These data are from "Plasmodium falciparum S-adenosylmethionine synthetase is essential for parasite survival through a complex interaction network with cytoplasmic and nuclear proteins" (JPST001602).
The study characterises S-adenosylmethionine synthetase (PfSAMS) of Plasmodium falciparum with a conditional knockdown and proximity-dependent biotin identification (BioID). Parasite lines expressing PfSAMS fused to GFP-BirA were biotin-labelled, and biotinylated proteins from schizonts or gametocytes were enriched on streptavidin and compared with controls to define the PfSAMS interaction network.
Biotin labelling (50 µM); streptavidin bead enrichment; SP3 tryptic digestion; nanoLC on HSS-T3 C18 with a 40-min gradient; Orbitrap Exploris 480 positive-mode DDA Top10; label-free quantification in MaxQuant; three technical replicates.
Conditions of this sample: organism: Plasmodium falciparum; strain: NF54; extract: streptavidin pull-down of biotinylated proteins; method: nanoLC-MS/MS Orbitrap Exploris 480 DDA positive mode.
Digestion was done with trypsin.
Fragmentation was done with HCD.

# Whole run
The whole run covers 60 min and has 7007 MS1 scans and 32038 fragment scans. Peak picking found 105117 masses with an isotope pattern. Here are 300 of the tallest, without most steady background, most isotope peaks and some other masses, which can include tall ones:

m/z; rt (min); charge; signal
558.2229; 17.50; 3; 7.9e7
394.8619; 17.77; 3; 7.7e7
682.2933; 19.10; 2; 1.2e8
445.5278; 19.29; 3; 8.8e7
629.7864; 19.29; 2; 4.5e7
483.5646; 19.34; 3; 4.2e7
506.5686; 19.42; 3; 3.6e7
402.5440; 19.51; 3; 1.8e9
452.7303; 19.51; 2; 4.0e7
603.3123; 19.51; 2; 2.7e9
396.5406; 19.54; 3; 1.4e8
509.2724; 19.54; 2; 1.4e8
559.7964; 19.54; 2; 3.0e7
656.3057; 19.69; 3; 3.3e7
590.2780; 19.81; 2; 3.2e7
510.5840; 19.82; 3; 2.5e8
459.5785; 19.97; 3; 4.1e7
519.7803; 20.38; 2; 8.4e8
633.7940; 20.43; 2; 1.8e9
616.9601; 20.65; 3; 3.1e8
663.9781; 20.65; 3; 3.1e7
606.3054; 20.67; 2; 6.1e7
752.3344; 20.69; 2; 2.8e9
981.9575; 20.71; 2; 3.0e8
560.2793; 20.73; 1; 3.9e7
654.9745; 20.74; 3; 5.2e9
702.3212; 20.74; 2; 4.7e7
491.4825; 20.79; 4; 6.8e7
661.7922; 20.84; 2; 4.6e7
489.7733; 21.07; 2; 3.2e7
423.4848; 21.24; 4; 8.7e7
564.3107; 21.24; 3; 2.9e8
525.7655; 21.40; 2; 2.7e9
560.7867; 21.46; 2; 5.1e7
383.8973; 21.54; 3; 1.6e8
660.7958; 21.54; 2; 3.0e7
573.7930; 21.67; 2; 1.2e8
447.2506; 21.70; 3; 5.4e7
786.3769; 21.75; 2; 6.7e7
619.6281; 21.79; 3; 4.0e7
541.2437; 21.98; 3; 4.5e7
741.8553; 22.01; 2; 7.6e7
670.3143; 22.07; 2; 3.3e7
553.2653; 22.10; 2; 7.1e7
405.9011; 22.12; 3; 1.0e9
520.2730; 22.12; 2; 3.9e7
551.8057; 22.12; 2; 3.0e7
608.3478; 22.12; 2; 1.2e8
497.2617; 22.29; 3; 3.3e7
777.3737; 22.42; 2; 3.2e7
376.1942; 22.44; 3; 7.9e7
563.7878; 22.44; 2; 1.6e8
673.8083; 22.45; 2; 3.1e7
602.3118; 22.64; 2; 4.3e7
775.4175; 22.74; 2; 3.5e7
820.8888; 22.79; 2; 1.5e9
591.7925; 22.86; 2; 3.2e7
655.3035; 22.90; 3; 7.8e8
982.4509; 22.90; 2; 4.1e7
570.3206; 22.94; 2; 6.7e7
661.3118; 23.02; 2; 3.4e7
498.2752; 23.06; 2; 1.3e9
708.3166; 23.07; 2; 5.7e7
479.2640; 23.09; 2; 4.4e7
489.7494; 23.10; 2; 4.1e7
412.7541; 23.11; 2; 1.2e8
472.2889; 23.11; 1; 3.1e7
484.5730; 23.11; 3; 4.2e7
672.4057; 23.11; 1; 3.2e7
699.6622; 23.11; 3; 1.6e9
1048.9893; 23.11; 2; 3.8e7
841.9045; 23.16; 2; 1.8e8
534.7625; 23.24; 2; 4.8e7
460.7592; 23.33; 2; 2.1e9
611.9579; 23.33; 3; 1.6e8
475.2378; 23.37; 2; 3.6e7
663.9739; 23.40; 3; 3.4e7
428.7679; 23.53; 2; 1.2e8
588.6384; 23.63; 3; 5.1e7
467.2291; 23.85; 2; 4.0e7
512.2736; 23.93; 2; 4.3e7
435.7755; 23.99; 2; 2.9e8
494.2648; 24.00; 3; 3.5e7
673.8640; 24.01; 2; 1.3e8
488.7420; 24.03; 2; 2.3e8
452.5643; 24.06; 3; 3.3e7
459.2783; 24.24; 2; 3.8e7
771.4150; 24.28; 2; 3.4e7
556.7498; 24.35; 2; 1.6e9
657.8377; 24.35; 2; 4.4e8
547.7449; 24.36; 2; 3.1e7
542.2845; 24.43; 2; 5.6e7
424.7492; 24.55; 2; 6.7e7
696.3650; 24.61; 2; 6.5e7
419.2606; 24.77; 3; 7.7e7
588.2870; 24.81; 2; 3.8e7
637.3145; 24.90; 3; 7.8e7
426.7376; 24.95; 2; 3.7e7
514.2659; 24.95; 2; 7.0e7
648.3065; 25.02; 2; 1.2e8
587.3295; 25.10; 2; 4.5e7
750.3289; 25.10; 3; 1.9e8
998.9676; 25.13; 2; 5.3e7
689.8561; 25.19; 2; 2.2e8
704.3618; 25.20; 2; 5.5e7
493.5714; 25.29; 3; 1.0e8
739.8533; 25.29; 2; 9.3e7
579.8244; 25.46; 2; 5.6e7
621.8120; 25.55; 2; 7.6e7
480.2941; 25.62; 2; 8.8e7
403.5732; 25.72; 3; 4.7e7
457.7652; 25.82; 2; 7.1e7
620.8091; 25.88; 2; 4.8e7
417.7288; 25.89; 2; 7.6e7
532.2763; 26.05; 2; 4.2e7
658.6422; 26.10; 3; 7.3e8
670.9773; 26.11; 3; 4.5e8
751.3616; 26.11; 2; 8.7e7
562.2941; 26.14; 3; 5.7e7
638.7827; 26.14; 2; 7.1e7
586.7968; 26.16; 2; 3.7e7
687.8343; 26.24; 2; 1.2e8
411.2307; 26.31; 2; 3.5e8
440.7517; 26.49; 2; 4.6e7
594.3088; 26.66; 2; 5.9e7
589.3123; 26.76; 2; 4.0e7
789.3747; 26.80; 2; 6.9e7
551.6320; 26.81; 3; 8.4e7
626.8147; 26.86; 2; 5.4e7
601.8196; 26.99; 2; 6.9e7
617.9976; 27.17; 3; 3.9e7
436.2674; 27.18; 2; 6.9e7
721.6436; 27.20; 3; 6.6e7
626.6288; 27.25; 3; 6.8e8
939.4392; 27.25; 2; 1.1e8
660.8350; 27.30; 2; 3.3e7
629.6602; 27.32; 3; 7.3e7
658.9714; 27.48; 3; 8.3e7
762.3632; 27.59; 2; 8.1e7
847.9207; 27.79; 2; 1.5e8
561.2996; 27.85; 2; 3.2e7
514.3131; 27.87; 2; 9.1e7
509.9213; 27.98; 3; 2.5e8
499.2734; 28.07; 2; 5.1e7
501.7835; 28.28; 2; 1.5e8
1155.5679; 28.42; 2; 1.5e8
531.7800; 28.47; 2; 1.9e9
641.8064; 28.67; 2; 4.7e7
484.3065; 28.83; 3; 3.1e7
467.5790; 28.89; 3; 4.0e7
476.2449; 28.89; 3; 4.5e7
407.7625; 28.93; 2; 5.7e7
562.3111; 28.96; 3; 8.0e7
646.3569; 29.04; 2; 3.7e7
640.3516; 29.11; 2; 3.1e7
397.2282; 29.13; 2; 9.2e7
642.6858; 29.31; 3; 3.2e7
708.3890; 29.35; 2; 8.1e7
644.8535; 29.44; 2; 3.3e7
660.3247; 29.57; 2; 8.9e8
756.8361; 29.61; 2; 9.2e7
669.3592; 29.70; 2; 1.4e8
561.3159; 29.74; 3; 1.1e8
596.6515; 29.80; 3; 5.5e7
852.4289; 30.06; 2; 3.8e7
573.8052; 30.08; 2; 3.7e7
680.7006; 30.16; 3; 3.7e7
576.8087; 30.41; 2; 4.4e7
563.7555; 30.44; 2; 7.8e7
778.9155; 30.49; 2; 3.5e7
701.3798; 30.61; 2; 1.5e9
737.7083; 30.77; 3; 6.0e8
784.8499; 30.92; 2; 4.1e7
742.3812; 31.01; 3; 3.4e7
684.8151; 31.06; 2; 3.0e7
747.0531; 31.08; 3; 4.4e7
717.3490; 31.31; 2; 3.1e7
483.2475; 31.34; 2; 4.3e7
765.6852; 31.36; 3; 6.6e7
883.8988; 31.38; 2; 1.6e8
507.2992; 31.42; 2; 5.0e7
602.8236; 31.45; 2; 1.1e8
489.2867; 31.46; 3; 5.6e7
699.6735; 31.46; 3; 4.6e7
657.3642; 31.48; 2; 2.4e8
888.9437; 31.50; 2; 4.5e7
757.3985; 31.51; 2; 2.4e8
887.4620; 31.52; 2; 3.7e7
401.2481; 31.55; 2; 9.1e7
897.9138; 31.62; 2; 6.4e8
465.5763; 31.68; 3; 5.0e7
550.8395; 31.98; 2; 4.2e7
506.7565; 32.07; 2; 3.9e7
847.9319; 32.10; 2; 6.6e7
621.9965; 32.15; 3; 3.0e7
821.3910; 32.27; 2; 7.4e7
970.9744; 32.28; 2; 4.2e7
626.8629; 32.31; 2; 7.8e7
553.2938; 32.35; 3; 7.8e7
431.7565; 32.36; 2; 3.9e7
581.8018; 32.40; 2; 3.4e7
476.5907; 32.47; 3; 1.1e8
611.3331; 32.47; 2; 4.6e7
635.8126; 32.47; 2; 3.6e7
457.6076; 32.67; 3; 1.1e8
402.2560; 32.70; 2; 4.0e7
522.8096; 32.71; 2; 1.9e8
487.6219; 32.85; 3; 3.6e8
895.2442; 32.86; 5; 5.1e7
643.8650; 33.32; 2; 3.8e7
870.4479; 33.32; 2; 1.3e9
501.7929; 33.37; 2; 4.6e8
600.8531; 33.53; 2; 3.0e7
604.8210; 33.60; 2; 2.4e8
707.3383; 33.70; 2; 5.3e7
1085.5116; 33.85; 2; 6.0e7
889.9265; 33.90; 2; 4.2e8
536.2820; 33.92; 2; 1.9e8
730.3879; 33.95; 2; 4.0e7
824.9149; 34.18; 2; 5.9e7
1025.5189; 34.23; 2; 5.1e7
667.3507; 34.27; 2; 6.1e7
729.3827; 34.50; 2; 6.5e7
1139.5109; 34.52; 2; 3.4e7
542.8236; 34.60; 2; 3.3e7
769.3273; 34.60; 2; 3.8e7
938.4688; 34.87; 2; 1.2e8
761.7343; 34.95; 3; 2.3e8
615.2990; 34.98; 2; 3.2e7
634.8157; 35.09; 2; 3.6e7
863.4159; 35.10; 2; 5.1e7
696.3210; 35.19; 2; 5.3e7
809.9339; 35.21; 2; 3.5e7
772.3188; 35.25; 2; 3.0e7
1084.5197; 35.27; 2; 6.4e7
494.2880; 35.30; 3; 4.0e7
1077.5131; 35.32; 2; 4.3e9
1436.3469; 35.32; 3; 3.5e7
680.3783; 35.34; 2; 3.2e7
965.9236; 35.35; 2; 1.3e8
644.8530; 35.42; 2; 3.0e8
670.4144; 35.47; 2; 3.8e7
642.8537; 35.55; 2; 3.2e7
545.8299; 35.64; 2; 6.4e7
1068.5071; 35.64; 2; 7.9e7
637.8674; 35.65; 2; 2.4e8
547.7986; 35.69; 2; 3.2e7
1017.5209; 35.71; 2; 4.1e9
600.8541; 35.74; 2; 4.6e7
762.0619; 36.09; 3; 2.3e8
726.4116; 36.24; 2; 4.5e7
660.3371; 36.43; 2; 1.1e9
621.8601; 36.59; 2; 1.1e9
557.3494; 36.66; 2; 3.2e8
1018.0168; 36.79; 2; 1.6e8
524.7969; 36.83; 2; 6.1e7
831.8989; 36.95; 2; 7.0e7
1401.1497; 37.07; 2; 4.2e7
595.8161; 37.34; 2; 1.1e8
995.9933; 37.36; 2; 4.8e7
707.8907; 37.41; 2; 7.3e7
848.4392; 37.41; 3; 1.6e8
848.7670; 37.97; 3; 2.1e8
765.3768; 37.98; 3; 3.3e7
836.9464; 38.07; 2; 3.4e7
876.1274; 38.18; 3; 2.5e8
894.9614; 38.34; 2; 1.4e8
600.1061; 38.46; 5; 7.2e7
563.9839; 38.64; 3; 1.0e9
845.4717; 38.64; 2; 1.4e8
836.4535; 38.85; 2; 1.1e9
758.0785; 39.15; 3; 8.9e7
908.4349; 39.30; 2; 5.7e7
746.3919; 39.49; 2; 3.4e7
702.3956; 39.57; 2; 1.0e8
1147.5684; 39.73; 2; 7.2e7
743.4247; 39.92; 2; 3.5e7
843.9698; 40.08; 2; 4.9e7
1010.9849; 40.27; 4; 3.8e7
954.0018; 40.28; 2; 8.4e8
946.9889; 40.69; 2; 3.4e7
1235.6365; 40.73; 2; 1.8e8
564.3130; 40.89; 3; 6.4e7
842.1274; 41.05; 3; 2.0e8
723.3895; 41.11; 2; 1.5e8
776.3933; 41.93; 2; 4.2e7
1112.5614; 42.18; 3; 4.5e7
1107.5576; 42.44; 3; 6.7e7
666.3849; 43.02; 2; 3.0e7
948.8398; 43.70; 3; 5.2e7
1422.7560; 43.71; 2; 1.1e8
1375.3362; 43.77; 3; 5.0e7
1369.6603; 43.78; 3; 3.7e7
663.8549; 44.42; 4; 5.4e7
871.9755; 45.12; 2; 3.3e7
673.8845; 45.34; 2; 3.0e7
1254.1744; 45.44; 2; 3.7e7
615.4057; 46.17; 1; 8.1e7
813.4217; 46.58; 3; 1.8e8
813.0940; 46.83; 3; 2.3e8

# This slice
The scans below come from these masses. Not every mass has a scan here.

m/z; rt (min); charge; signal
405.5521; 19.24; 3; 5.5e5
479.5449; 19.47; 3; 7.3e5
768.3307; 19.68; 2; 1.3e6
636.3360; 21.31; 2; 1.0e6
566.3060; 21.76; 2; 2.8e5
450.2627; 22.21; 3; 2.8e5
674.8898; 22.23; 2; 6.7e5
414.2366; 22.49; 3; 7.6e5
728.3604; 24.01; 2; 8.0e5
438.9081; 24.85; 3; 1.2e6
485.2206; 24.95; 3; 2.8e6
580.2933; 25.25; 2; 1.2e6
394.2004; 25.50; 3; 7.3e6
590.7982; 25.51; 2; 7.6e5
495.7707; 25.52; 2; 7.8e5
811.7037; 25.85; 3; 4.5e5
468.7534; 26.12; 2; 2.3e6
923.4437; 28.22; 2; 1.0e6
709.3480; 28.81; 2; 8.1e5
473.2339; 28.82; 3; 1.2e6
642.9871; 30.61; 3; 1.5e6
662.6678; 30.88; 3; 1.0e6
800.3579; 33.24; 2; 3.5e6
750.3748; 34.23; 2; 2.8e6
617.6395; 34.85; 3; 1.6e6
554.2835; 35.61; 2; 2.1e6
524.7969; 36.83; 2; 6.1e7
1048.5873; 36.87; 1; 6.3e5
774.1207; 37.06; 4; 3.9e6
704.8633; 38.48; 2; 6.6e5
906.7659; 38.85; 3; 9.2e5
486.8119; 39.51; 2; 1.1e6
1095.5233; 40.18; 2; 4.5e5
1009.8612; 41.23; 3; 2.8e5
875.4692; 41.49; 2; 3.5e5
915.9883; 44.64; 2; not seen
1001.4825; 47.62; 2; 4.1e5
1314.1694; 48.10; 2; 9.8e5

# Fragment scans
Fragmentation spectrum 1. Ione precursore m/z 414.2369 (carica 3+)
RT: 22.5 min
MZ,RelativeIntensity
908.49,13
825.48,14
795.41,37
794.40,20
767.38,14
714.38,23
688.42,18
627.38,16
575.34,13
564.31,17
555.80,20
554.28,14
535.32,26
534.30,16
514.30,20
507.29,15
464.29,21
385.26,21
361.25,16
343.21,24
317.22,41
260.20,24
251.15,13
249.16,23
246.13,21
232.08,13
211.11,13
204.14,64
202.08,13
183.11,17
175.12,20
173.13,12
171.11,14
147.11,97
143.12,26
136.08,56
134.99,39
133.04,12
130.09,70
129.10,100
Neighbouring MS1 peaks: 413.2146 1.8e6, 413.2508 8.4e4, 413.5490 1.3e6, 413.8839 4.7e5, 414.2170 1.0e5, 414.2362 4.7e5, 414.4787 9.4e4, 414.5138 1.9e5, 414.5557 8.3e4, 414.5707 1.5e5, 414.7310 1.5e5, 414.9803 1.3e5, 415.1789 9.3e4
Candidates, best first: {"LNSTHLVDTIK": "almost certain"}
Interpreted peaks: 147.11 is y1, 260.20 is y2, 361.25 is y3, 575.34 is y5, 688.42 is y6, 825.48 is y7, 507.29 is y9++, 564.31 is y10++, 129.10 is y1-H2O, 130.09 is y1-NH3, 555.80 is y10-NH3++, 211.11 is b2-NH3

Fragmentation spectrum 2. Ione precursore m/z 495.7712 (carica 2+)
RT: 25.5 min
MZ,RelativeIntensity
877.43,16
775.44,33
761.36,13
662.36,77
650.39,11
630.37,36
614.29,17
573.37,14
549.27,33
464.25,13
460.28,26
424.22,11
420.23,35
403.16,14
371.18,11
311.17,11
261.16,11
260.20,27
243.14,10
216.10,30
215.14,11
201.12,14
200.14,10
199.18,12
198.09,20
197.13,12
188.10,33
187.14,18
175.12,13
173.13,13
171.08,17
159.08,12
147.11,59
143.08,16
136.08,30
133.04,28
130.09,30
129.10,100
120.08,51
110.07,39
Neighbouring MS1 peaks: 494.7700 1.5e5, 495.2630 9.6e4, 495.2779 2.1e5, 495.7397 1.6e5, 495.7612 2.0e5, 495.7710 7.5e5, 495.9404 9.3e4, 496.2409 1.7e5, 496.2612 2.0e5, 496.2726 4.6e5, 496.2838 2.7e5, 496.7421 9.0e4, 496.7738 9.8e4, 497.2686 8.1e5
Candidates, best first: {"NTIIEC[Carbamidomethyl]LK": "almost certain"}
Interpreted peaks: 147.11 is y1, 260.20 is y2, 420.23 is y3, 549.27 is y4, 662.36 is y5, 775.44 is y6, 216.10 is b2, 129.10 is y1-H2O, 130.09 is y1-NH3, 198.09 is b2-H2O, 311.17 is b3-H2O, 188.10 is a2, 403.16 is int. IEC[Carbamidomethyl], 133.04 is immonium C(cam)

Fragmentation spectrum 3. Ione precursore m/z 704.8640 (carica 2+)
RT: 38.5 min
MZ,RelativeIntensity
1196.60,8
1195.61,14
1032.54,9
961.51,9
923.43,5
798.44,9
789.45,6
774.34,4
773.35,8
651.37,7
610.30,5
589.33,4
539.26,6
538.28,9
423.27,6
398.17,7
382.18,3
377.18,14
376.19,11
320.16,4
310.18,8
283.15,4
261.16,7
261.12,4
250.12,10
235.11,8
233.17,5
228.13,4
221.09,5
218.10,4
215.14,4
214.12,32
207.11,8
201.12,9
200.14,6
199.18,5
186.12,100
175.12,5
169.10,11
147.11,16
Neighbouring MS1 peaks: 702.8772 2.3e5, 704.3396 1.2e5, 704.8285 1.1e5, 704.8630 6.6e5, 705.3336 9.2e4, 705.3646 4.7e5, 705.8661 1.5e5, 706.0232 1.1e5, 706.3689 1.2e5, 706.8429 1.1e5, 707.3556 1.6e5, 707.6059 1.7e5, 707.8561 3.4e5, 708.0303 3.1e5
Candidates, best first: {"NVYAYFIDIYK": "almost certain"}
Interpreted peaks: 147.11 is y1, 310.18 is y2, 423.27 is y3, 538.28 is y4, 651.37 is y5, 798.44 is y6, 961.51 is y7, 1032.54 is y8, 1195.61 is y9, 214.12 is b2, 377.18 is b3, 186.12 is a2, 207.11 is int. YA-CO, 235.11 is int. YA, 376.19 is int. FID, 398.17 is int. YAY, 539.26 is int. YFID

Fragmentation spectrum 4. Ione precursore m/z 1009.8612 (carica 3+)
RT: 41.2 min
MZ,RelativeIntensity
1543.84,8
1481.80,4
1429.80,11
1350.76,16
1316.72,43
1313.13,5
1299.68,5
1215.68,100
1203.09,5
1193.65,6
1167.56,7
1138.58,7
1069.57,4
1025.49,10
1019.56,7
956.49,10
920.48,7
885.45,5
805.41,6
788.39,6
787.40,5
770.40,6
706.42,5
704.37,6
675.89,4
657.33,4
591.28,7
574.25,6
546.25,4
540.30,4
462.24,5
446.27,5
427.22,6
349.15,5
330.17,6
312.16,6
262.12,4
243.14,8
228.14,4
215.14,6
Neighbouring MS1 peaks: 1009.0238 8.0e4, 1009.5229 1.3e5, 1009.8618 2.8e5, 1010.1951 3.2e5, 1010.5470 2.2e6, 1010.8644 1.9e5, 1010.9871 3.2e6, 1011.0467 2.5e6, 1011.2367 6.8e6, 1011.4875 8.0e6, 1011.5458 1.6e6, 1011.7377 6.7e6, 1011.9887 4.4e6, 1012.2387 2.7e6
Candidates, best first: {"LNNDSVVIYVAPNDTLALQIYHEVNGR": "about even"}
Interpreted peaks: 1299.68 is y11, 920.48 is y16++, 228.14 is b2

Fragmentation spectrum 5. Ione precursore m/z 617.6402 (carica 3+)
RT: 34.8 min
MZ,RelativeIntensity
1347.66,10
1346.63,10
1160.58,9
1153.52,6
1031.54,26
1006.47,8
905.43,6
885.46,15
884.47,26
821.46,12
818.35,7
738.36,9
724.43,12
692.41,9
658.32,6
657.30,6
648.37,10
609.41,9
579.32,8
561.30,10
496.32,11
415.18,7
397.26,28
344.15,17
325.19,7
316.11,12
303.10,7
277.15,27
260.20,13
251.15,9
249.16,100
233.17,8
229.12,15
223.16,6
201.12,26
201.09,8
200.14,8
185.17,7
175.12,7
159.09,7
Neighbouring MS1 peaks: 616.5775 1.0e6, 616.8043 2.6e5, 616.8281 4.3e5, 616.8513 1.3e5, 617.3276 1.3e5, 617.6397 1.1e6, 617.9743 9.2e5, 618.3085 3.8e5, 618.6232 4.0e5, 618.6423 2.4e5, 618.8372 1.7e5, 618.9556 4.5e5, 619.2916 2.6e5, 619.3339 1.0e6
Candidates, best first: {"YIVEDAEFC[Carbamidomethyl]DIVHLK": "almost certain"}
Interpreted peaks: 260.20 is y2, 397.26 is y3, 496.32 is y4, 609.41 is y5, 724.43 is y6, 884.47 is y7, 1031.54 is y8, 1160.58 is y9, 1346.63 is y11, 277.15 is b2, 249.16 is a2, 201.09 is int. AE, 201.12 is int. VE-CO, 223.16 is int. HL-CO, 229.12 is int. VE, 251.15 is int. HL, 316.11 is int. EDA, 344.15 is int. VED, 415.18 is int. VEDA

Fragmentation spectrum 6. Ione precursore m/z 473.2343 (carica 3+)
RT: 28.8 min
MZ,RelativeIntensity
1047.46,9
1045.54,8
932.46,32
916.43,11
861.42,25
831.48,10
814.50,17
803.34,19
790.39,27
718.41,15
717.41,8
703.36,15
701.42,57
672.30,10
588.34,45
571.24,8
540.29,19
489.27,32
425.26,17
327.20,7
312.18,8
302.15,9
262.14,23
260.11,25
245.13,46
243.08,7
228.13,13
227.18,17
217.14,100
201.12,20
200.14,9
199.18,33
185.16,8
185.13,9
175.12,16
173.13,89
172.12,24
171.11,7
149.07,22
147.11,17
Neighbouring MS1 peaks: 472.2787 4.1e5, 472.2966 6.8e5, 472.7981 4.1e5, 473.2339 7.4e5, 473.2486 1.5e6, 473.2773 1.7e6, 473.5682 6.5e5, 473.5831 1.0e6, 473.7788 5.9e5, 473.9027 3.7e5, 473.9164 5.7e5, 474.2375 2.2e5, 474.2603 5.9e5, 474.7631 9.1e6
Candidates, best first: {"SIGIMIMTHGDDK": "almost certain"}
Interpreted peaks: 147.11 is y1, 262.14 is y2, 672.30 is y6, 803.34 is y7, 916.43 is y8, 1047.46 is y9, 201.12 is b2, 173.13 is a2, 302.15 is int. GIM
Probably mixed in: MLIVGGIDK (2+, m/z 473.28): 245.13 is b2, 489.27 is y5, 588.34 is y6, 701.42 is y7, 814.50 is y8

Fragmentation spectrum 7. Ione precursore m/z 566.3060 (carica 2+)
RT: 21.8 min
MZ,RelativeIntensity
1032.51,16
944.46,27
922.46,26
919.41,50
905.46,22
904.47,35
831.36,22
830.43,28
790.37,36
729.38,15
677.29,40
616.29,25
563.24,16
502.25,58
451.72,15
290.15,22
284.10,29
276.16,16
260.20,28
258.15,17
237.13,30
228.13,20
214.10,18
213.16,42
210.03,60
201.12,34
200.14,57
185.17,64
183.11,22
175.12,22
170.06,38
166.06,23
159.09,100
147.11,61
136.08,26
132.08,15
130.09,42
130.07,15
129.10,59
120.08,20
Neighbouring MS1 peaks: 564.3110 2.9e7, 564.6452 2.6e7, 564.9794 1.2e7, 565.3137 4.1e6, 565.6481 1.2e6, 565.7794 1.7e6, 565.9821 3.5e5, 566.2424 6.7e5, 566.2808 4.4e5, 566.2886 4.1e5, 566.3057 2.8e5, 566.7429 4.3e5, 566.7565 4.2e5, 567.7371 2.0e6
Candidates, best first: {"NISINSDIQK": "about even"}
Interpreted peaks: 147.11 is y1, 904.47 is y8, 228.13 is b2, 129.10 is y1-H2O, 130.09 is y1-NH3, 258.15 is y2-NH3, 200.14 is a2
Probably mixed in: VLELNASDDR (2+, m/z 566.29): 175.12 is y1, 213.16 is b2, 290.15 is y2, 563.24 is y5, 677.29 is y6, 790.37 is y7, 919.41 is y8

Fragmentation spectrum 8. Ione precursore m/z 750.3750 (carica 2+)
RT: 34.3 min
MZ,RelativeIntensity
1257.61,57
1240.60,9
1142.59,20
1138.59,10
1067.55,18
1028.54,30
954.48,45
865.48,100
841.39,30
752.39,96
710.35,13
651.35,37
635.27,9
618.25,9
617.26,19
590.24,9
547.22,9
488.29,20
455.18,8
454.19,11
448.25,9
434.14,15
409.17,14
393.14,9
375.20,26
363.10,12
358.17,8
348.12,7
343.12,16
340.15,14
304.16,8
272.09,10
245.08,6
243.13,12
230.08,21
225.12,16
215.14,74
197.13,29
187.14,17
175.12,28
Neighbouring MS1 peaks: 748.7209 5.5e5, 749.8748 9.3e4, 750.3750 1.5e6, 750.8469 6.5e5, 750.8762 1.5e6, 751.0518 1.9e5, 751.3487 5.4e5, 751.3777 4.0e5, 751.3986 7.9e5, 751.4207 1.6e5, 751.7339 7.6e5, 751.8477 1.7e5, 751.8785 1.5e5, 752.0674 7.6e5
Candidates, best first: {"EIDNYLTYIAER": "almost certain"}
Interpreted peaks: 175.12 is y1, 304.16 is y2, 375.20 is y3, 488.29 is y4, 651.35 is y5, 752.39 is y6, 865.48 is y7, 1028.54 is y8, 1142.59 is y9, 1257.61 is y10, 243.13 is b2, 635.27 is b5, 1240.60 is y10-NH3, 225.12 is b2-H2O, 340.15 is b3-H2O, 454.19 is b4-H2O, 455.18 is b4-NH3, 617.26 is b5-H2O, 215.14 is a2, 230.08 is int. DN, 393.14 is int. DNY
Probably mixed in: SDC[Carbamidomethyl]AIIMFDVSSR (2+, m/z 750.85): 363.10 is b3, 434.14 is b4, 448.25 is y4, 547.22 is b5, 710.35 is y6, 841.39 is y7, 954.48 is y8, 1067.55 is y9, 1138.59 is y10

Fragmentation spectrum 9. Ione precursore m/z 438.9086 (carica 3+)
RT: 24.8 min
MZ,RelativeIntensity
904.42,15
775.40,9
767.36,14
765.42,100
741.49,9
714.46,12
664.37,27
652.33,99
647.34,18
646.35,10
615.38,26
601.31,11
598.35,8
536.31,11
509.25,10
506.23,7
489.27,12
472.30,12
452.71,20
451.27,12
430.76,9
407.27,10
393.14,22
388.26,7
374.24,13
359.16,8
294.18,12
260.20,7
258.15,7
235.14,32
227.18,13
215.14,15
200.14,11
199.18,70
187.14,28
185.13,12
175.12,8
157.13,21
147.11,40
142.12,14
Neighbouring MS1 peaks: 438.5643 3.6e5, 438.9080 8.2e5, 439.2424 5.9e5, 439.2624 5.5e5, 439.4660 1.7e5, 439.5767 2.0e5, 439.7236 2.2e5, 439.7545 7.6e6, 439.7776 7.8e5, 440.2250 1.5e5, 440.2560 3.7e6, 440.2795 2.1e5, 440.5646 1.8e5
Candidates, best first: {"IAIIHNEFTEK": "almost certain"}
Interpreted peaks: 147.11 is y1, 767.36 is y6, 904.42 is y7, 452.71 is y7++, 509.25 is y8++, 601.31 is y10++, 185.13 is b2, 258.15 is y2-H2O, 157.13 is a2

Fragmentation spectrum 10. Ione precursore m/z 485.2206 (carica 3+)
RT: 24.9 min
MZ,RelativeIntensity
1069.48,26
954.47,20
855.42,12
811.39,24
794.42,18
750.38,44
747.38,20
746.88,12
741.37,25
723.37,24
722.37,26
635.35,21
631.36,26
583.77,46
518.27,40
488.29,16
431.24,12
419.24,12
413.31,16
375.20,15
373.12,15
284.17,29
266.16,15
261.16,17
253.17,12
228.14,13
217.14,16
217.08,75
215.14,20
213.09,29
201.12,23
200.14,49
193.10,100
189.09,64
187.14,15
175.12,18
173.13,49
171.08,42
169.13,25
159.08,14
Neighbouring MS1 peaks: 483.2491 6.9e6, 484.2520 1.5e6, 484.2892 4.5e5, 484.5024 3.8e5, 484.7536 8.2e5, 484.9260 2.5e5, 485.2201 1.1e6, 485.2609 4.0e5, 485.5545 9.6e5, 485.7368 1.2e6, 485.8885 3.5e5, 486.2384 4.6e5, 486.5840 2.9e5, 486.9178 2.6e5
Candidates, best first: {"TDAPDC[Carbamidomethyl]YLSFHK": "almost certain"}
Interpreted peaks: 284.17 is y2, 431.24 is y3, 518.27 is y4, 631.36 is y5, 794.42 is y6, 1069.48 is y8, 583.77 is y9++, 217.08 is b2, 266.16 is y2-H2O, 189.09 is a2, 373.12 is int. PDC[Carbamidomethyl]

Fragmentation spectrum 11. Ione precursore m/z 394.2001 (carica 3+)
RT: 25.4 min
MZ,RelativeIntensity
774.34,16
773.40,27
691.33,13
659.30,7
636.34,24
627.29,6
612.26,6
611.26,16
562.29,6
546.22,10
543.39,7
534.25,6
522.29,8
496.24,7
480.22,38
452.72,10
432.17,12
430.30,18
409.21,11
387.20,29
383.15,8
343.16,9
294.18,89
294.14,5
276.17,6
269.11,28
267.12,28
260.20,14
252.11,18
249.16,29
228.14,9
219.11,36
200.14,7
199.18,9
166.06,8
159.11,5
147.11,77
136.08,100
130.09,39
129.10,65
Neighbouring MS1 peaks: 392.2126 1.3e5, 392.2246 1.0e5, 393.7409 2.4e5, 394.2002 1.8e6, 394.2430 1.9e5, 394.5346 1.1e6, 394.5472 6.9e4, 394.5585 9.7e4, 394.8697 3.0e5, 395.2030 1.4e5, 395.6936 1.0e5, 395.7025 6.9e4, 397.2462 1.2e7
Candidates, best first: {"LYMHNIDFK": "almost certain"}
Interpreted peaks: 147.11 is y1, 294.18 is y2, 409.21 is y3, 522.29 is y4, 636.34 is y5, 773.40 is y6, 387.20 is y6++, 452.72 is y7++, 534.25 is y8++, 659.30 is b5, 129.10 is y1-H2O, 130.09 is y1-NH3, 276.17 is y2-H2O, 249.16 is a2, 200.14 is int. NI-CO, 228.14 is int. NI, 252.11 is int. HN, 269.11 is int. MH, 343.16 is int. NID, 383.15 is int. MHN, 432.17 is int. YMH, 480.22 is int. HNID, 496.24 is int. MHNI, 546.22 is int. YMHN, 136.08 is immonium Y

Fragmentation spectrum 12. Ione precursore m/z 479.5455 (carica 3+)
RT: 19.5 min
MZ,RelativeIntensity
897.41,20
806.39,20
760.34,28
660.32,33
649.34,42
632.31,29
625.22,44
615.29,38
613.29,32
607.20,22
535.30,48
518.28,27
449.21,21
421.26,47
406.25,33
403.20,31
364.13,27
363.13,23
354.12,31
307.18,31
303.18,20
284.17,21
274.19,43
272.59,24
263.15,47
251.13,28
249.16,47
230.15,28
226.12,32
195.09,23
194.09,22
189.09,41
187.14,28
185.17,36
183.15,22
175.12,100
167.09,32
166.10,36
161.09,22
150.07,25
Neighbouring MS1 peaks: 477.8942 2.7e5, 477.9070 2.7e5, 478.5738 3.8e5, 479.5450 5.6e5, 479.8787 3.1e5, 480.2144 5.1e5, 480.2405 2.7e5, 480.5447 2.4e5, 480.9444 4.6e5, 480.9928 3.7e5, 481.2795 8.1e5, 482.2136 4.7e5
Candidates, best first: {"EDHENYNNFVR": "almost certain"}
Interpreted peaks: 175.12 is y1, 274.19 is y2, 421.26 is y3, 535.30 is y4, 649.34 is y5, 625.22 is b5, 518.28 is y4-NH3, 632.31 is y5-NH3, 364.13 is b3-H2O

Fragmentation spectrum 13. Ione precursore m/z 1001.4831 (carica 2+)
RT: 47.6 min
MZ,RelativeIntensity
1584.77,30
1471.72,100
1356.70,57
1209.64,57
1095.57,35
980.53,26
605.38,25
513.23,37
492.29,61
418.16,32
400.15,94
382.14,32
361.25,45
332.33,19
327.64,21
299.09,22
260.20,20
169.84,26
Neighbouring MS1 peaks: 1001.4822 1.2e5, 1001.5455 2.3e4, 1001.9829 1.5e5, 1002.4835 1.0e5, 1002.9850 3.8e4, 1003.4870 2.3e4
Candidates, best first: {"DGSGTIDFNDFLDIMTIK": "almost certain"}
Interpreted peaks: 260.20 is y2, 361.25 is y3, 492.29 is y4, 605.38 is y5, 1095.57 is y9, 1209.64 is y10, 1356.70 is y11, 1471.72 is y12, 418.16 is b5, 299.09 is b4-H2O, 400.15 is b5-H2O, 513.23 is b6-H2O

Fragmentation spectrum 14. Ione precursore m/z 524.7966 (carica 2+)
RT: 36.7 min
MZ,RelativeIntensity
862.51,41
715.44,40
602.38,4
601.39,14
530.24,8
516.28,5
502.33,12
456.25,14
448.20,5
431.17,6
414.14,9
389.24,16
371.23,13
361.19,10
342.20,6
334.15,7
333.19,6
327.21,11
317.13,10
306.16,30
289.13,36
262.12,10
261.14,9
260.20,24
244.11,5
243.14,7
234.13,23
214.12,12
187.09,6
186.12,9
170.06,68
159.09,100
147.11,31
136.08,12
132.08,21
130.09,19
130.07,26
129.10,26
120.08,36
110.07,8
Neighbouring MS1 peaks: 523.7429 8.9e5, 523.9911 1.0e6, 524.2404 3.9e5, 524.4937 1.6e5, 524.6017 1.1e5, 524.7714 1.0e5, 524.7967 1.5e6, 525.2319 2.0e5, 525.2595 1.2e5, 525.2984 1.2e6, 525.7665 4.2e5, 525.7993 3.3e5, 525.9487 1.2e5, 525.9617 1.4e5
Candidates, best first: {"WFNVIELK": "almost certain"}
Interpreted peaks: 147.11 is y1, 260.20 is y2, 389.24 is y3, 502.33 is y4, 601.39 is y5, 715.44 is y6, 862.51 is y7, 334.15 is b2, 448.20 is b3, 129.10 is y1-H2O, 130.09 is y1-NH3, 371.23 is y3-H2O, 431.17 is b3-NH3, 530.24 is b4-NH3, 306.16 is a2, 516.28 is precursor-NH3++, 186.12 is int. NV-CO, 214.12 is int. NV, 243.14 is int. IE, 262.12 is int. FN, 327.21 is int. NVI, 342.20 is int. VIE, 361.19 is int. FNV, 456.25 is int. NVIE, 120.08 is immonium F, 159.09 is immonium W

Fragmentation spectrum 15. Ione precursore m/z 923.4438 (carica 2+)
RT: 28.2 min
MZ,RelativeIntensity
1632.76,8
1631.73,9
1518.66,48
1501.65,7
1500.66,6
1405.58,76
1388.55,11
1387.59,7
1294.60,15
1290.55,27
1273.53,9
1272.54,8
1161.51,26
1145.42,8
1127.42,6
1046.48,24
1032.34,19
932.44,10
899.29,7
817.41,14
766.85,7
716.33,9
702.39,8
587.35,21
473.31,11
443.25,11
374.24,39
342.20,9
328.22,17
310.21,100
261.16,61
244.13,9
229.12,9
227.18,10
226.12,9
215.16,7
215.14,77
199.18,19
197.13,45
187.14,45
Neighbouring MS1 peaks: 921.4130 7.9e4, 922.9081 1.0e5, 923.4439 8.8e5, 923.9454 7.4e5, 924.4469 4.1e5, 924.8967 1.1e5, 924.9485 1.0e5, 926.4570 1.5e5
Candidates, best first: {"ITILDEDNDDDNVINK": "almost certain"}
Interpreted peaks: 261.16 is y2, 374.24 is y3, 473.31 is y4, 587.35 is y5, 817.41 is y7, 932.44 is y8, 1046.48 is y9, 1161.51 is y10, 1290.55 is y11, 1405.58 is y12, 1518.66 is y13, 1631.73 is y14, 215.14 is b2, 328.22 is b3, 244.13 is y2-NH3, 1272.54 is y11-H2O, 1273.53 is y11-NH3, 1388.55 is y12-NH3, 1500.66 is y13-H2O, 197.13 is b2-H2O, 310.21 is b3-H2O, 187.14 is a2, 199.18 is int. IL-CO, 227.18 is int. IL, 229.12 is int. LD, 342.20 is int. ILD, 443.25 is int. TILD, 1501.65 is y13-H2O iso1

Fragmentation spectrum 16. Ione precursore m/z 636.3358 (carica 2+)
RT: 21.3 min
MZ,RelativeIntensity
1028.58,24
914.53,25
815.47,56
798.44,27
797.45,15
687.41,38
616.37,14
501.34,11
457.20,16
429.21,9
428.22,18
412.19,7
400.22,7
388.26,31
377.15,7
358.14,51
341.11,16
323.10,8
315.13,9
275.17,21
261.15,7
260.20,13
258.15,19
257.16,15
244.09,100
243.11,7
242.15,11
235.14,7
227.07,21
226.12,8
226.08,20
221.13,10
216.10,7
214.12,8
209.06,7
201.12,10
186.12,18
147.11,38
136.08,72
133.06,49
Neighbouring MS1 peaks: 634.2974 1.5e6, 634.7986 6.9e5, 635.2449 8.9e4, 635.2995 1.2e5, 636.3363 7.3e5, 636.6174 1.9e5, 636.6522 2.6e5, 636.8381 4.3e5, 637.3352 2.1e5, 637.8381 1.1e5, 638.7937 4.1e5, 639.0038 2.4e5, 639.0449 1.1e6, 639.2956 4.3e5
Candidates, best first: {"DQNVQADIIQK": "almost certain"}
Interpreted peaks: 147.11 is y1, 275.17 is y2, 388.26 is y3, 501.34 is y4, 616.37 is y5, 687.41 is y6, 815.47 is y7, 914.53 is y8, 1028.58 is y9, 244.09 is b2, 358.14 is b3, 457.20 is b4, 257.16 is y2-H2O, 258.15 is y2-NH3, 797.45 is y7-H2O, 798.44 is y7-NH3, 226.08 is b2-H2O, 227.07 is b2-NH3, 341.11 is b3-NH3, 216.10 is a2, 186.12 is int. NV-CO, 214.12 is int. NV, 242.15 is int. IQ, 243.11 is int. QN, 315.13 is int. QAD, 428.22 is int. QADI

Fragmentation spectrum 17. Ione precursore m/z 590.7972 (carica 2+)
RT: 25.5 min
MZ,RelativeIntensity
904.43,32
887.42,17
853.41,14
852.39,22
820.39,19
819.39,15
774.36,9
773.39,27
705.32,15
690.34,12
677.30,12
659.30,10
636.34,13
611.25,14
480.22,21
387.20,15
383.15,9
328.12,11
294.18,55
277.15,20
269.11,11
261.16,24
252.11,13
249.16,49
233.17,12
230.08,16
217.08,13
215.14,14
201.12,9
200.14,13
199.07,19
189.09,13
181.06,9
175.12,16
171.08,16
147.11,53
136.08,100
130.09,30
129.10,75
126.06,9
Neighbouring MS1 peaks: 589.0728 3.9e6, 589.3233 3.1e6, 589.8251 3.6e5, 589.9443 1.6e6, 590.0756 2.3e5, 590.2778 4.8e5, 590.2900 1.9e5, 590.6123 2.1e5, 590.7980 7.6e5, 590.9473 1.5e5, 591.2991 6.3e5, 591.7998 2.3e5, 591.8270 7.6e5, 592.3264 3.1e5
The same neutral mass as scan 11, at another charge and at about the same time. Shared peaks include scan 11's b5, y1, y2, y5, y6 and y6++.
Candidates, best first: {"LYMHNIDFK": "almost certain"}
Interpreted peaks: 147.11 is y1, 294.18 is y2, 636.34 is y5, 773.39 is y6, 387.20 is y6++, 904.43 is y7, 277.15 is b2, 659.30 is b5, 887.42 is b7, 129.10 is y1-H2O, 130.09 is y1-NH3, 249.16 is a2, 252.11 is int. HN, 269.11 is int. MH, 383.15 is int. MHN, 480.22 is int. HNID, 136.08 is immonium Y

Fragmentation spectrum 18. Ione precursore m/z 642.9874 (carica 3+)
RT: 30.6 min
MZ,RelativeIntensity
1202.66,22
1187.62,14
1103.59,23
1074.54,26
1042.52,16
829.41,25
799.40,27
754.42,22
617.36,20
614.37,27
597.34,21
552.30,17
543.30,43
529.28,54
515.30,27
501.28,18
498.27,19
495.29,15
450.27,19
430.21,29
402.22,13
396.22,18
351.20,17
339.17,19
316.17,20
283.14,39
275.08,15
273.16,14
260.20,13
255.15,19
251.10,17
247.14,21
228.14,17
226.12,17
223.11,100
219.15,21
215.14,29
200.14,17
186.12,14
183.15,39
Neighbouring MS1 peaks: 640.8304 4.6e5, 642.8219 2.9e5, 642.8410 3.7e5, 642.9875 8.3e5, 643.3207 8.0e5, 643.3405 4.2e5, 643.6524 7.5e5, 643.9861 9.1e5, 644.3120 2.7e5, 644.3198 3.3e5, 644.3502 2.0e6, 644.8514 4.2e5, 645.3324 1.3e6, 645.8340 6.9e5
Candidates, best first: {"SYNC[Carbamidomethyl]SIVSYVHSVGNIK": "highly likely"}
Interpreted peaks: 260.20 is y2, 617.36 is y6, 754.42 is y7, 1103.59 is y10, 552.30 is y10++, 1202.66 is y11, 251.10 is b2, 543.30 is y10-H2O++, 223.11 is a2

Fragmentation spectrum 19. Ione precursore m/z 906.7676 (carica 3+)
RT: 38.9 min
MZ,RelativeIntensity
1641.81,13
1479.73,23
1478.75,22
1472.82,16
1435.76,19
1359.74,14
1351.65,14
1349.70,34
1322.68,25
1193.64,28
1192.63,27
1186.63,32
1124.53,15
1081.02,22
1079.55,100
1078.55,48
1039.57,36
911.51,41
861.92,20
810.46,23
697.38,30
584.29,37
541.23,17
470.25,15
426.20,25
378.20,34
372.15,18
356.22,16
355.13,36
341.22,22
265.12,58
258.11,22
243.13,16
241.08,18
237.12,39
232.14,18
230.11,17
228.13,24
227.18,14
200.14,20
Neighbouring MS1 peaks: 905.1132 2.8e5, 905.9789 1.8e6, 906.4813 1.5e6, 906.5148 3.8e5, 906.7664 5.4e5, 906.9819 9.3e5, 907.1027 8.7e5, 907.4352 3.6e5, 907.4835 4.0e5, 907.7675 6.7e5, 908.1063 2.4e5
Candidates, best first: {"QENVSPSFSTYEYFQTLINTHGR": "almost certain"}
Interpreted peaks: 232.14 is y2, 470.25 is y4, 584.29 is y5, 697.38 is y6, 810.46 is y7, 911.51 is y8, 1039.57 is y9, 1186.63 is y10, 1349.70 is y11, 1478.75 is y12, 1641.81 is y13, 1081.02 is y18++, 1124.53 is y19++, 258.11 is b2, 372.15 is b3, 241.08 is b2-NH3, 355.13 is b3-NH3, 541.23 is b5-NH3, 230.11 is a2, 200.14 is int. IN-CO, 227.18 is int. LI, 228.13 is int. IN, 237.12 is int. TY-CO, 265.12 is int. TY, 341.22 is int. LIN

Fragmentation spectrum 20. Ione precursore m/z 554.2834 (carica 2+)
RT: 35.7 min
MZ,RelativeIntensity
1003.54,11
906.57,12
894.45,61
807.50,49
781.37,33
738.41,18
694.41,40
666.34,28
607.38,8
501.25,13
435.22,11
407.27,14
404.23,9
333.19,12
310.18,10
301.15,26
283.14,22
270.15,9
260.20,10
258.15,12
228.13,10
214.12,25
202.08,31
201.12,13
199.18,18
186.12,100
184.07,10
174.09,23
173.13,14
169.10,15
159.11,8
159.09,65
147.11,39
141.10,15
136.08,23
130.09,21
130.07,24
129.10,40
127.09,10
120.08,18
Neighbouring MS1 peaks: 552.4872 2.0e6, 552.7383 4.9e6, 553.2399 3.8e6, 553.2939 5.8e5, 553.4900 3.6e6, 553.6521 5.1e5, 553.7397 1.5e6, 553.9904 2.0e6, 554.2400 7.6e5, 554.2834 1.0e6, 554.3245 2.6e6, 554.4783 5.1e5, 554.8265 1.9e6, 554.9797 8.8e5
Candidates, best first: {"NVLDTWFGR": "highly likely"}
Interpreted peaks: 666.34 is y5, 781.37 is y6, 894.45 is y7, 214.12 is b2, 310.18 is b3-NH3, 186.12 is a2, 120.08 is immonium F, 159.09 is immonium W
Probably mixed in: NSVISSIFLK (2+, m/z 554.32): 147.11 is y1, 202.08 is b2, 260.20 is y2, 301.15 is b3, 407.27 is y3, 607.38 is y5, 694.41 is y6, 807.50 is y7, 906.57 is y8

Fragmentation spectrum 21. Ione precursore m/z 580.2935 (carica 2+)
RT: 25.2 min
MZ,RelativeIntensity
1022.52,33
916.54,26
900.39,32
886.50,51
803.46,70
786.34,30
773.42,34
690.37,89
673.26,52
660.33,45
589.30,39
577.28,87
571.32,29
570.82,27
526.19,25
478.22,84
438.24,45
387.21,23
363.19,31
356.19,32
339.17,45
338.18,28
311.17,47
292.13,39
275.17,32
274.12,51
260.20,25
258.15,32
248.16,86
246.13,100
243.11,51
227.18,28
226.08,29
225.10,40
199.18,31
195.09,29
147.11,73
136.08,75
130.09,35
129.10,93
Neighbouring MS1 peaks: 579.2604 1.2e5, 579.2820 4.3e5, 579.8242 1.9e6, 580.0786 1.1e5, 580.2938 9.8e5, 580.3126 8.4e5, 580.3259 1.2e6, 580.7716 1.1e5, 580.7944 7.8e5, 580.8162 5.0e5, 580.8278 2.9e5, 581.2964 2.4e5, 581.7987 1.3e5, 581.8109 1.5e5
Candidates, best first: {"HGDTDFINLK": "almost certain"}
Interpreted peaks: 147.11 is y1, 260.20 is y2, 1022.52 is y9, 195.09 is b2, 526.19 is b5, 673.26 is b6, 786.34 is b7, 900.39 is b8, 129.10 is y1-H2O, 130.09 is y1-NH3
Probably mixed in: QNIIIVDDTK (2+, m/z 579.82): 243.11 is b2, 248.16 is y2, 356.19 is b3, 363.19 is y3, 478.22 is y4, 577.28 is y5, 690.37 is y6, 803.46 is y7, 916.54 is y8

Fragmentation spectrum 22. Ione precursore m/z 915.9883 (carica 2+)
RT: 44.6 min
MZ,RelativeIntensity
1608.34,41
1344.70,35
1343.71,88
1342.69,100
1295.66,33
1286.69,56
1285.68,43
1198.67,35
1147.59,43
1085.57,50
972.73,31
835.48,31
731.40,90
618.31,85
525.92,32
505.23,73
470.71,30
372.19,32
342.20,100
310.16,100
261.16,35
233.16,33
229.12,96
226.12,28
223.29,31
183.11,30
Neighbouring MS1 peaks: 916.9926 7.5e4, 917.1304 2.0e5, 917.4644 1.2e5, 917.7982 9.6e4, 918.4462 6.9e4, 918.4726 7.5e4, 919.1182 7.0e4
Candidates, best first: {"IDIFGSLK[Biotin]ILDENK": "highly likely"}
Interpreted peaks: 261.16 is y2, 505.23 is y4, 618.31 is y5, 731.40 is y6, 1085.57 is y7, 1198.67 is y8, 1285.68 is y9, 1342.69 is y10, 229.12 is b2, 342.20 is b3, 372.19 is y3-H2O, 1286.69 is y9 iso1

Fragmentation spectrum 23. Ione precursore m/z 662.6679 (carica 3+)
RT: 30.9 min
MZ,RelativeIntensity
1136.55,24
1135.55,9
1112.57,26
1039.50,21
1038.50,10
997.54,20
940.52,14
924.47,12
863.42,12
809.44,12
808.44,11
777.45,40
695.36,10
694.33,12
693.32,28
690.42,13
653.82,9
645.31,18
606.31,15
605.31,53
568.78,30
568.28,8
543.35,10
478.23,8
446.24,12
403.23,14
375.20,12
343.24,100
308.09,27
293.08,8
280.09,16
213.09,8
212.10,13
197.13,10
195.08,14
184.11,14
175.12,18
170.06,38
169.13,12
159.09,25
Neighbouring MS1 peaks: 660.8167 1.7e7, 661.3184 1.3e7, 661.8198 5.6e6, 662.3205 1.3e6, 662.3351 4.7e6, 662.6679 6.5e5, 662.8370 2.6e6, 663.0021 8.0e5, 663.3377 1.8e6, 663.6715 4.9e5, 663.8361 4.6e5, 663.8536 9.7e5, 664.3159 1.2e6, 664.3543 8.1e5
Candidates, best first: {"IKFEEALEYGISQESSR": "highly likely"}
Interpreted peaks: 175.12 is y1, 478.23 is y4, 693.32 is y6, 863.42 is y8

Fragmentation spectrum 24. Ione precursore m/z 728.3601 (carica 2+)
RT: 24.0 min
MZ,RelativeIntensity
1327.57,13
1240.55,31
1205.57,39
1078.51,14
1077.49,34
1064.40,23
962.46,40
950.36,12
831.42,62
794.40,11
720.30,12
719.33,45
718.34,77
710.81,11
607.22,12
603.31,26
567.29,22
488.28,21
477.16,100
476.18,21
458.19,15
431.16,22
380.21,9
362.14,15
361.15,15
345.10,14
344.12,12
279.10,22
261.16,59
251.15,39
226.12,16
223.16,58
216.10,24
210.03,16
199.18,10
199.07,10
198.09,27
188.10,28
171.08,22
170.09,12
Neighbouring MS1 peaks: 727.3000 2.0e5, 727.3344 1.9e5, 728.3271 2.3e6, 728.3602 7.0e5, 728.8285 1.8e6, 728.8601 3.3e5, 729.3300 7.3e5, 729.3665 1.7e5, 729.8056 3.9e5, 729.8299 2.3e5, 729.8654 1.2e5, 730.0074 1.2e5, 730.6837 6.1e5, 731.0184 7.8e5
Candidates, best first: {"HIFTYGTLSDSSK": "about even"}
Interpreted peaks: 794.40 is y8, 1205.57 is y11, 251.15 is b2, 380.21 is b3-H2O, 223.16 is a2
Probably mixed in: QSYDMIDDNINK (2+, m/z 728.33): 216.10 is b2, 261.16 is y2, 488.28 is y4, 603.31 is y5, 718.34 is y6, 831.42 is y7, 962.46 is y8, 1077.49 is y9, 1240.55 is y10

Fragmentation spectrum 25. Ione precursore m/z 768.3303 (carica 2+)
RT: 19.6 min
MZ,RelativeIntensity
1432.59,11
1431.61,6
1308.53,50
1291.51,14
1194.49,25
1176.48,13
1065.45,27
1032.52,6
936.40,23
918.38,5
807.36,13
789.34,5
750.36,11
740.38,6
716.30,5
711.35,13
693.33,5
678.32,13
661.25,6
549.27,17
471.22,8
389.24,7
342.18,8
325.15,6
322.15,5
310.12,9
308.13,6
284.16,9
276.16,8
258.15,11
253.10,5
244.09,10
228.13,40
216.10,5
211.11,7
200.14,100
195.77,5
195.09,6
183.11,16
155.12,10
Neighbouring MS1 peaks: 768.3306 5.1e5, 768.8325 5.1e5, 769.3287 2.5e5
Candidates, best first: {"NLNEEEEEC[Carbamidomethyl]LEK": "almost certain"}
Interpreted peaks: 276.16 is y2, 389.24 is y3, 549.27 is y4, 678.32 is y5, 807.36 is y6, 936.40 is y7, 1065.45 is y8, 1194.49 is y9, 1308.53 is y10, 228.13 is b2, 342.18 is b3, 471.22 is b4, 258.15 is y2-H2O, 789.34 is y6-H2O, 918.38 is y7-H2O, 1176.48 is y9-H2O, 1291.51 is y10-NH3, 211.11 is b2-NH3, 325.15 is b3-NH3, 200.14 is a2, 216.10 is int. NE-CO, 244.09 is int. NE

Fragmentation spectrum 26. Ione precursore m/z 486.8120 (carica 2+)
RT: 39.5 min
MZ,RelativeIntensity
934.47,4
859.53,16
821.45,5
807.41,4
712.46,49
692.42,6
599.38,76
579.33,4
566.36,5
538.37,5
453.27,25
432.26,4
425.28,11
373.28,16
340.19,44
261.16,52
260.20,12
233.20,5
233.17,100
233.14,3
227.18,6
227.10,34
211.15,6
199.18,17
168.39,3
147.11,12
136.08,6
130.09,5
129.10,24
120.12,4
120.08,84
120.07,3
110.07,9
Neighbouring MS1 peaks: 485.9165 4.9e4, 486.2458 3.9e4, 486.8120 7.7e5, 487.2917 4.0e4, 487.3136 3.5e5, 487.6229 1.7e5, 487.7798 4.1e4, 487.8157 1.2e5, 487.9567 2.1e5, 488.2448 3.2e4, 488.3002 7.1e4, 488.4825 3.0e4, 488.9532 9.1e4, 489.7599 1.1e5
Candidates, best first: {"LFLPEILK": "almost certain"}
Interpreted peaks: 147.11 is y1, 260.20 is y2, 373.28 is y3, 599.38 is y5, 712.46 is y6, 859.53 is y7, 261.16 is b2, 129.10 is y1-H2O, 130.09 is y1-NH3, 233.17 is a2, 199.18 is int. IL-CO, 211.15 is int. LP, 227.10 is int. PE, 227.18 is int. IL, 340.19 is int. LPE, 453.27 is int. LPEI, 120.08 is immonium F

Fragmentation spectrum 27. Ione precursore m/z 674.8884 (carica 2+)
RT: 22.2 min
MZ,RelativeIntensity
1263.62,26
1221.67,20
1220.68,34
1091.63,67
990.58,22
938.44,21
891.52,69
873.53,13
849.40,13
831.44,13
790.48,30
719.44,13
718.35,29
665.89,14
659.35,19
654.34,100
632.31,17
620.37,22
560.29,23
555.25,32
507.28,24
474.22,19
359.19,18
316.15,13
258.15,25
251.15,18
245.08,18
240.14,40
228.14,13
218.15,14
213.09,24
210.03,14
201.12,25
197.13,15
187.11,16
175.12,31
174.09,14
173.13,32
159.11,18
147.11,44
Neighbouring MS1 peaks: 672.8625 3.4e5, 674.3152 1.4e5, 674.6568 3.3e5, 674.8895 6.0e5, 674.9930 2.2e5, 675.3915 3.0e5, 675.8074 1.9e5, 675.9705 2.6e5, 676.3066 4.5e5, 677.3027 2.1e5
Candidates, best first: {"KETVTAVLSTTAK": "almost certain"}
Interpreted peaks: 147.11 is y1, 218.15 is y2, 507.28 is y5, 620.37 is y6, 719.44 is y7, 790.48 is y8, 891.52 is y9, 990.58 is y10, 1091.63 is y11, 1220.68 is y12, 258.15 is b2, 359.19 is b3, 201.12 is y2-NH3, 240.14 is b2-H2O, 665.89 is precursor-H2O++

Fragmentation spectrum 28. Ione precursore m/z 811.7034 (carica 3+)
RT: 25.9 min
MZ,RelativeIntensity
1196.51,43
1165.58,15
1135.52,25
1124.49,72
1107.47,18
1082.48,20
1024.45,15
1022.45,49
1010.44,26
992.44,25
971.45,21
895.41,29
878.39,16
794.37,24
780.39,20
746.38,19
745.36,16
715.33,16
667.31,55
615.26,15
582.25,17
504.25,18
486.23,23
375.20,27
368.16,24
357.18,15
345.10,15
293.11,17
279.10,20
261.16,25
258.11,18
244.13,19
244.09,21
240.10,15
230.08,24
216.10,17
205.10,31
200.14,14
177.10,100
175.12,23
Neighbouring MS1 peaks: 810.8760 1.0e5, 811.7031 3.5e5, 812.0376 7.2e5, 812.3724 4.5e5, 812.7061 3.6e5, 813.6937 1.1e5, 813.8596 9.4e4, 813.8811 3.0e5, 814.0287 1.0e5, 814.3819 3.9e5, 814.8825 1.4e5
Candidates, best first: {"GFYDVKDEQNINDDIYENNK": "almost certain"}
Interpreted peaks: 261.16 is y2, 375.20 is y3, 504.25 is y4, 667.31 is y5, 780.39 is y6, 895.41 is y7, 1010.44 is y8, 1124.49 is y9, 205.10 is b2, 368.16 is b3, 582.25 is b5, 1082.48 is b9, 1196.51 is b10, 244.13 is y2-NH3, 486.23 is y4-H2O, 878.39 is y7-NH3, 992.44 is y8-H2O, 1107.47 is y9-NH3, 1024.45 is y17-H2O++, 177.10 is a2, 216.10 is int. EN-CO, 230.08 is int. ND, 240.10 is int. EQ-H2O, 244.09 is int. EN, 258.11 is int. EQ, 279.10 is int. YD, 293.11 is int. YE, 345.10 is int. NDD

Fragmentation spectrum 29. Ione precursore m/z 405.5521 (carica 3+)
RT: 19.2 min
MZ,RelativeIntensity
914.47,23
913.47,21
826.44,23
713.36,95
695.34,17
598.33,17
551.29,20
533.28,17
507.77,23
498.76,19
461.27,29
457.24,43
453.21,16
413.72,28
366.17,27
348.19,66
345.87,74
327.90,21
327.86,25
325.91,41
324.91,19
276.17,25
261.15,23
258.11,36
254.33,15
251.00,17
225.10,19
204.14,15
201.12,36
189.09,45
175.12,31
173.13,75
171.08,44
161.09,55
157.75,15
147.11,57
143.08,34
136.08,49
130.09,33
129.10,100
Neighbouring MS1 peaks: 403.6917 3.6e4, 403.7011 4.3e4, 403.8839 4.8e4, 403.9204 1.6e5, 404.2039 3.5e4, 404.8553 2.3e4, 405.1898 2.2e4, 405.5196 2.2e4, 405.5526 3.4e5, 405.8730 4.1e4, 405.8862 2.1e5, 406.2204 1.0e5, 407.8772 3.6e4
Candidates, best first: {"ISTSIDHISGGK": "almost certain"}
Interpreted peaks: 147.11 is y1, 204.14 is y2, 261.15 is y3, 348.19 is y4, 461.27 is y5, 598.33 is y6, 713.36 is y7, 826.44 is y8, 413.72 is y8++, 913.47 is y9, 457.24 is y9++, 507.77 is y10++, 551.29 is y11++, 201.12 is b2, 129.10 is y1-H2O, 130.09 is y1-NH3, 695.34 is y7-H2O, 498.76 is y10-H2O++, 173.13 is a2, 161.09 is int. ST-CO, 171.08 is int. ST-H2O, 189.09 is int. ST, 914.47 is y9 iso1

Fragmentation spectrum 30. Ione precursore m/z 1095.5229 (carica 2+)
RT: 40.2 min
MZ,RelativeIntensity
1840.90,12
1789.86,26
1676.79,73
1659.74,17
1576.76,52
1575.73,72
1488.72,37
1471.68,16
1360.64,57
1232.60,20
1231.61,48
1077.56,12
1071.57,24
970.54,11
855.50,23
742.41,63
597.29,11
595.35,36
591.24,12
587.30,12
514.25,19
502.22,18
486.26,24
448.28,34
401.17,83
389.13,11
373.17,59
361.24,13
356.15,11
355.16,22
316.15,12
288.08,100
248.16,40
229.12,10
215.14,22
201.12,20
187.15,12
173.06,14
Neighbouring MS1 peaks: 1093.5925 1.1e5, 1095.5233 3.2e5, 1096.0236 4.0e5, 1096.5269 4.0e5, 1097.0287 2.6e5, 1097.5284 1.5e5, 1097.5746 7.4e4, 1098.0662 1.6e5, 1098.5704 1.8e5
Candidates, best first: {"GDDILTSQEC[Carbamidomethyl]TDIFFSITK": "almost certain"}
Interpreted peaks: 248.16 is y2, 361.24 is y3, 448.28 is y4, 595.35 is y5, 742.41 is y6, 855.50 is y7, 970.54 is y8, 1071.57 is y9, 1231.61 is y10, 1360.64 is y11, 1488.72 is y12, 1575.73 is y13, 1676.79 is y14, 1789.86 is y15, 173.06 is b2, 288.08 is b3, 401.17 is b4, 514.25 is b5, 1471.68 is y12-NH3, 1659.74 is y14-NH3, 597.29 is b6-H2O, 373.17 is a4, 486.26 is a5, 187.15 is int. LT-CO, 201.12 is int. SI, 215.14 is int. LT, 229.12 is int. DI

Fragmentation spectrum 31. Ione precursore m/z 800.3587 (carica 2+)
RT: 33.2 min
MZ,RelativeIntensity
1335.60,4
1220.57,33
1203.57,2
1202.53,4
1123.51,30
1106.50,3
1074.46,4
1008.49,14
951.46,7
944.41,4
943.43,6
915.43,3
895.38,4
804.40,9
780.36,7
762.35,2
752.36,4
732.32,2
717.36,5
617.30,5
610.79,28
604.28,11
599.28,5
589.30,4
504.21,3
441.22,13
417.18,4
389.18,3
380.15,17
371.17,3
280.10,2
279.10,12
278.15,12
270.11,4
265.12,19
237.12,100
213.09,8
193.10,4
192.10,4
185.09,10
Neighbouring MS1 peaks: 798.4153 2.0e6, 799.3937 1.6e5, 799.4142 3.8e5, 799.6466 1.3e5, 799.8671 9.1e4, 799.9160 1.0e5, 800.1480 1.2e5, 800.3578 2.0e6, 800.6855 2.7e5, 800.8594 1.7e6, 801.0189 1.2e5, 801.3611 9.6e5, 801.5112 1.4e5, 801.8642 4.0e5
Candidates, best first: unassigned
Seems to contain ions of: TYDPNGFSLYYMK (2+, m/z 799.87): 265.12 is b2, 278.15 is y2, 380.15 is b3, 441.22 is y3, 604.28 is y4, 717.36 is y5, 804.40 is y6, 951.46 is y7, 1008.49 is y8

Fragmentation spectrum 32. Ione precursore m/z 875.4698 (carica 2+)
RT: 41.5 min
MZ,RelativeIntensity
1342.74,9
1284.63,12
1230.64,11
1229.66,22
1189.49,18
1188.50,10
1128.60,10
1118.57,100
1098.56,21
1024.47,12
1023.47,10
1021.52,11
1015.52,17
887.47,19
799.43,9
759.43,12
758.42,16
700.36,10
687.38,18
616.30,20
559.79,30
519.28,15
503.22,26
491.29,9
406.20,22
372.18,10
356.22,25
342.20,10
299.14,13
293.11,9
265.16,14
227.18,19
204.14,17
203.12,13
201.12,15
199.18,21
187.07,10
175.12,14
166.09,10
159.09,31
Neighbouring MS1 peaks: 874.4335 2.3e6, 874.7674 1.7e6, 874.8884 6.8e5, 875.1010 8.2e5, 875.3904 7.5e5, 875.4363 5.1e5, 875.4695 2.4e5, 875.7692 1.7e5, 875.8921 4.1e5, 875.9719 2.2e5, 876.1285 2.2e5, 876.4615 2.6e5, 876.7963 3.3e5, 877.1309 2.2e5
Candidates, best first: {"IIEYLPPIC[Carbamidomethyl]ESFLR": "highly likely"}
Interpreted peaks: 175.12 is y1, 1021.52 is y8, 1118.57 is y9, 559.79 is y9++, 227.18 is b2, 356.22 is b3, 519.28 is b4, 199.18 is a2, 491.29 is a4, 406.20 is int. IEY
Probably mixed in: RVEESVVNQGWITLQEAGINLDR (3+, m/z 876.13): 687.38 is y6, 700.36 is b6, 758.42 is y7, 799.43 is b7, 1015.52 is y9, 1128.60 is y10, 1229.66 is y11, 1284.63 is b11, 1342.74 is y12

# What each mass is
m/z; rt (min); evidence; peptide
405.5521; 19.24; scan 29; ISTSIDHISGGK
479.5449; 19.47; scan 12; EDHENYNNFVR
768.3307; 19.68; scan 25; NLNEEEEEC[Carbamidomethyl]LEK
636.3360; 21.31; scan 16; DQNVQADIIQK
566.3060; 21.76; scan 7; NISINSDIQK (only a guess)
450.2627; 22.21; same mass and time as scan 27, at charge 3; KETVTAVLSTTAK
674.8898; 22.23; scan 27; KETVTAVLSTTAK
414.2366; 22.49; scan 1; LNSTHLVDTIK
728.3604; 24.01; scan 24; HIFTYGTLSDSSK (uncertain)
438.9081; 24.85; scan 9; IAIIHNEFTEK
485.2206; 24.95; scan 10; TDAPDC[Carbamidomethyl]YLSFHK
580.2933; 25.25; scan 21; HGDTDFINLK
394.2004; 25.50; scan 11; LYMHNIDFK
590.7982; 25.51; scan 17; LYMHNIDFK
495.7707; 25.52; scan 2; NTIIEC[Carbamidomethyl]LK
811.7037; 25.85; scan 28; GFYDVKDEQNINDDIYENNK
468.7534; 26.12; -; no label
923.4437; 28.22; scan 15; ITILDEDNDDDNVINK
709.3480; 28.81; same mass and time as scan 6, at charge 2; SIGIMIMTHGDDK
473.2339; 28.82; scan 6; SIGIMIMTHGDDK
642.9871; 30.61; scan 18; SYNC[Carbamidomethyl]SIVSYVHSVGNIK
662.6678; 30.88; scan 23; IKFEEALEYGISQESSR
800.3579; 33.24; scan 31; no label
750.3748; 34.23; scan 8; EIDNYLTYIAER
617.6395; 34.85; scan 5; YIVEDAEFC[Carbamidomethyl]DIVHLK
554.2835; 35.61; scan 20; NVLDTWFGR
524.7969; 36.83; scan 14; WFNVIELK
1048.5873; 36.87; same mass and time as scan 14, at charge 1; WFNVIELK
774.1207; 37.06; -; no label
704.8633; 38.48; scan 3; NVYAYFIDIYK
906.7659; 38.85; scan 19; QENVSPSFSTYEYFQTLINTHGR
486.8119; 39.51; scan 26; LFLPEILK
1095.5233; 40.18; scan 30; GDDILTSQEC[Carbamidomethyl]TDIFFSITK
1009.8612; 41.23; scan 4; LNNDSVVIYVAPNDTLALQIYHEVNGR (uncertain)
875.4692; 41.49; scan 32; IIEYLPPIC[Carbamidomethyl]ESFLR
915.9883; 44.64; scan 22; IDIFGSLK[Biotin]ILDENK
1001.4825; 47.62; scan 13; DGSGTIDFNDFLDIMTIK
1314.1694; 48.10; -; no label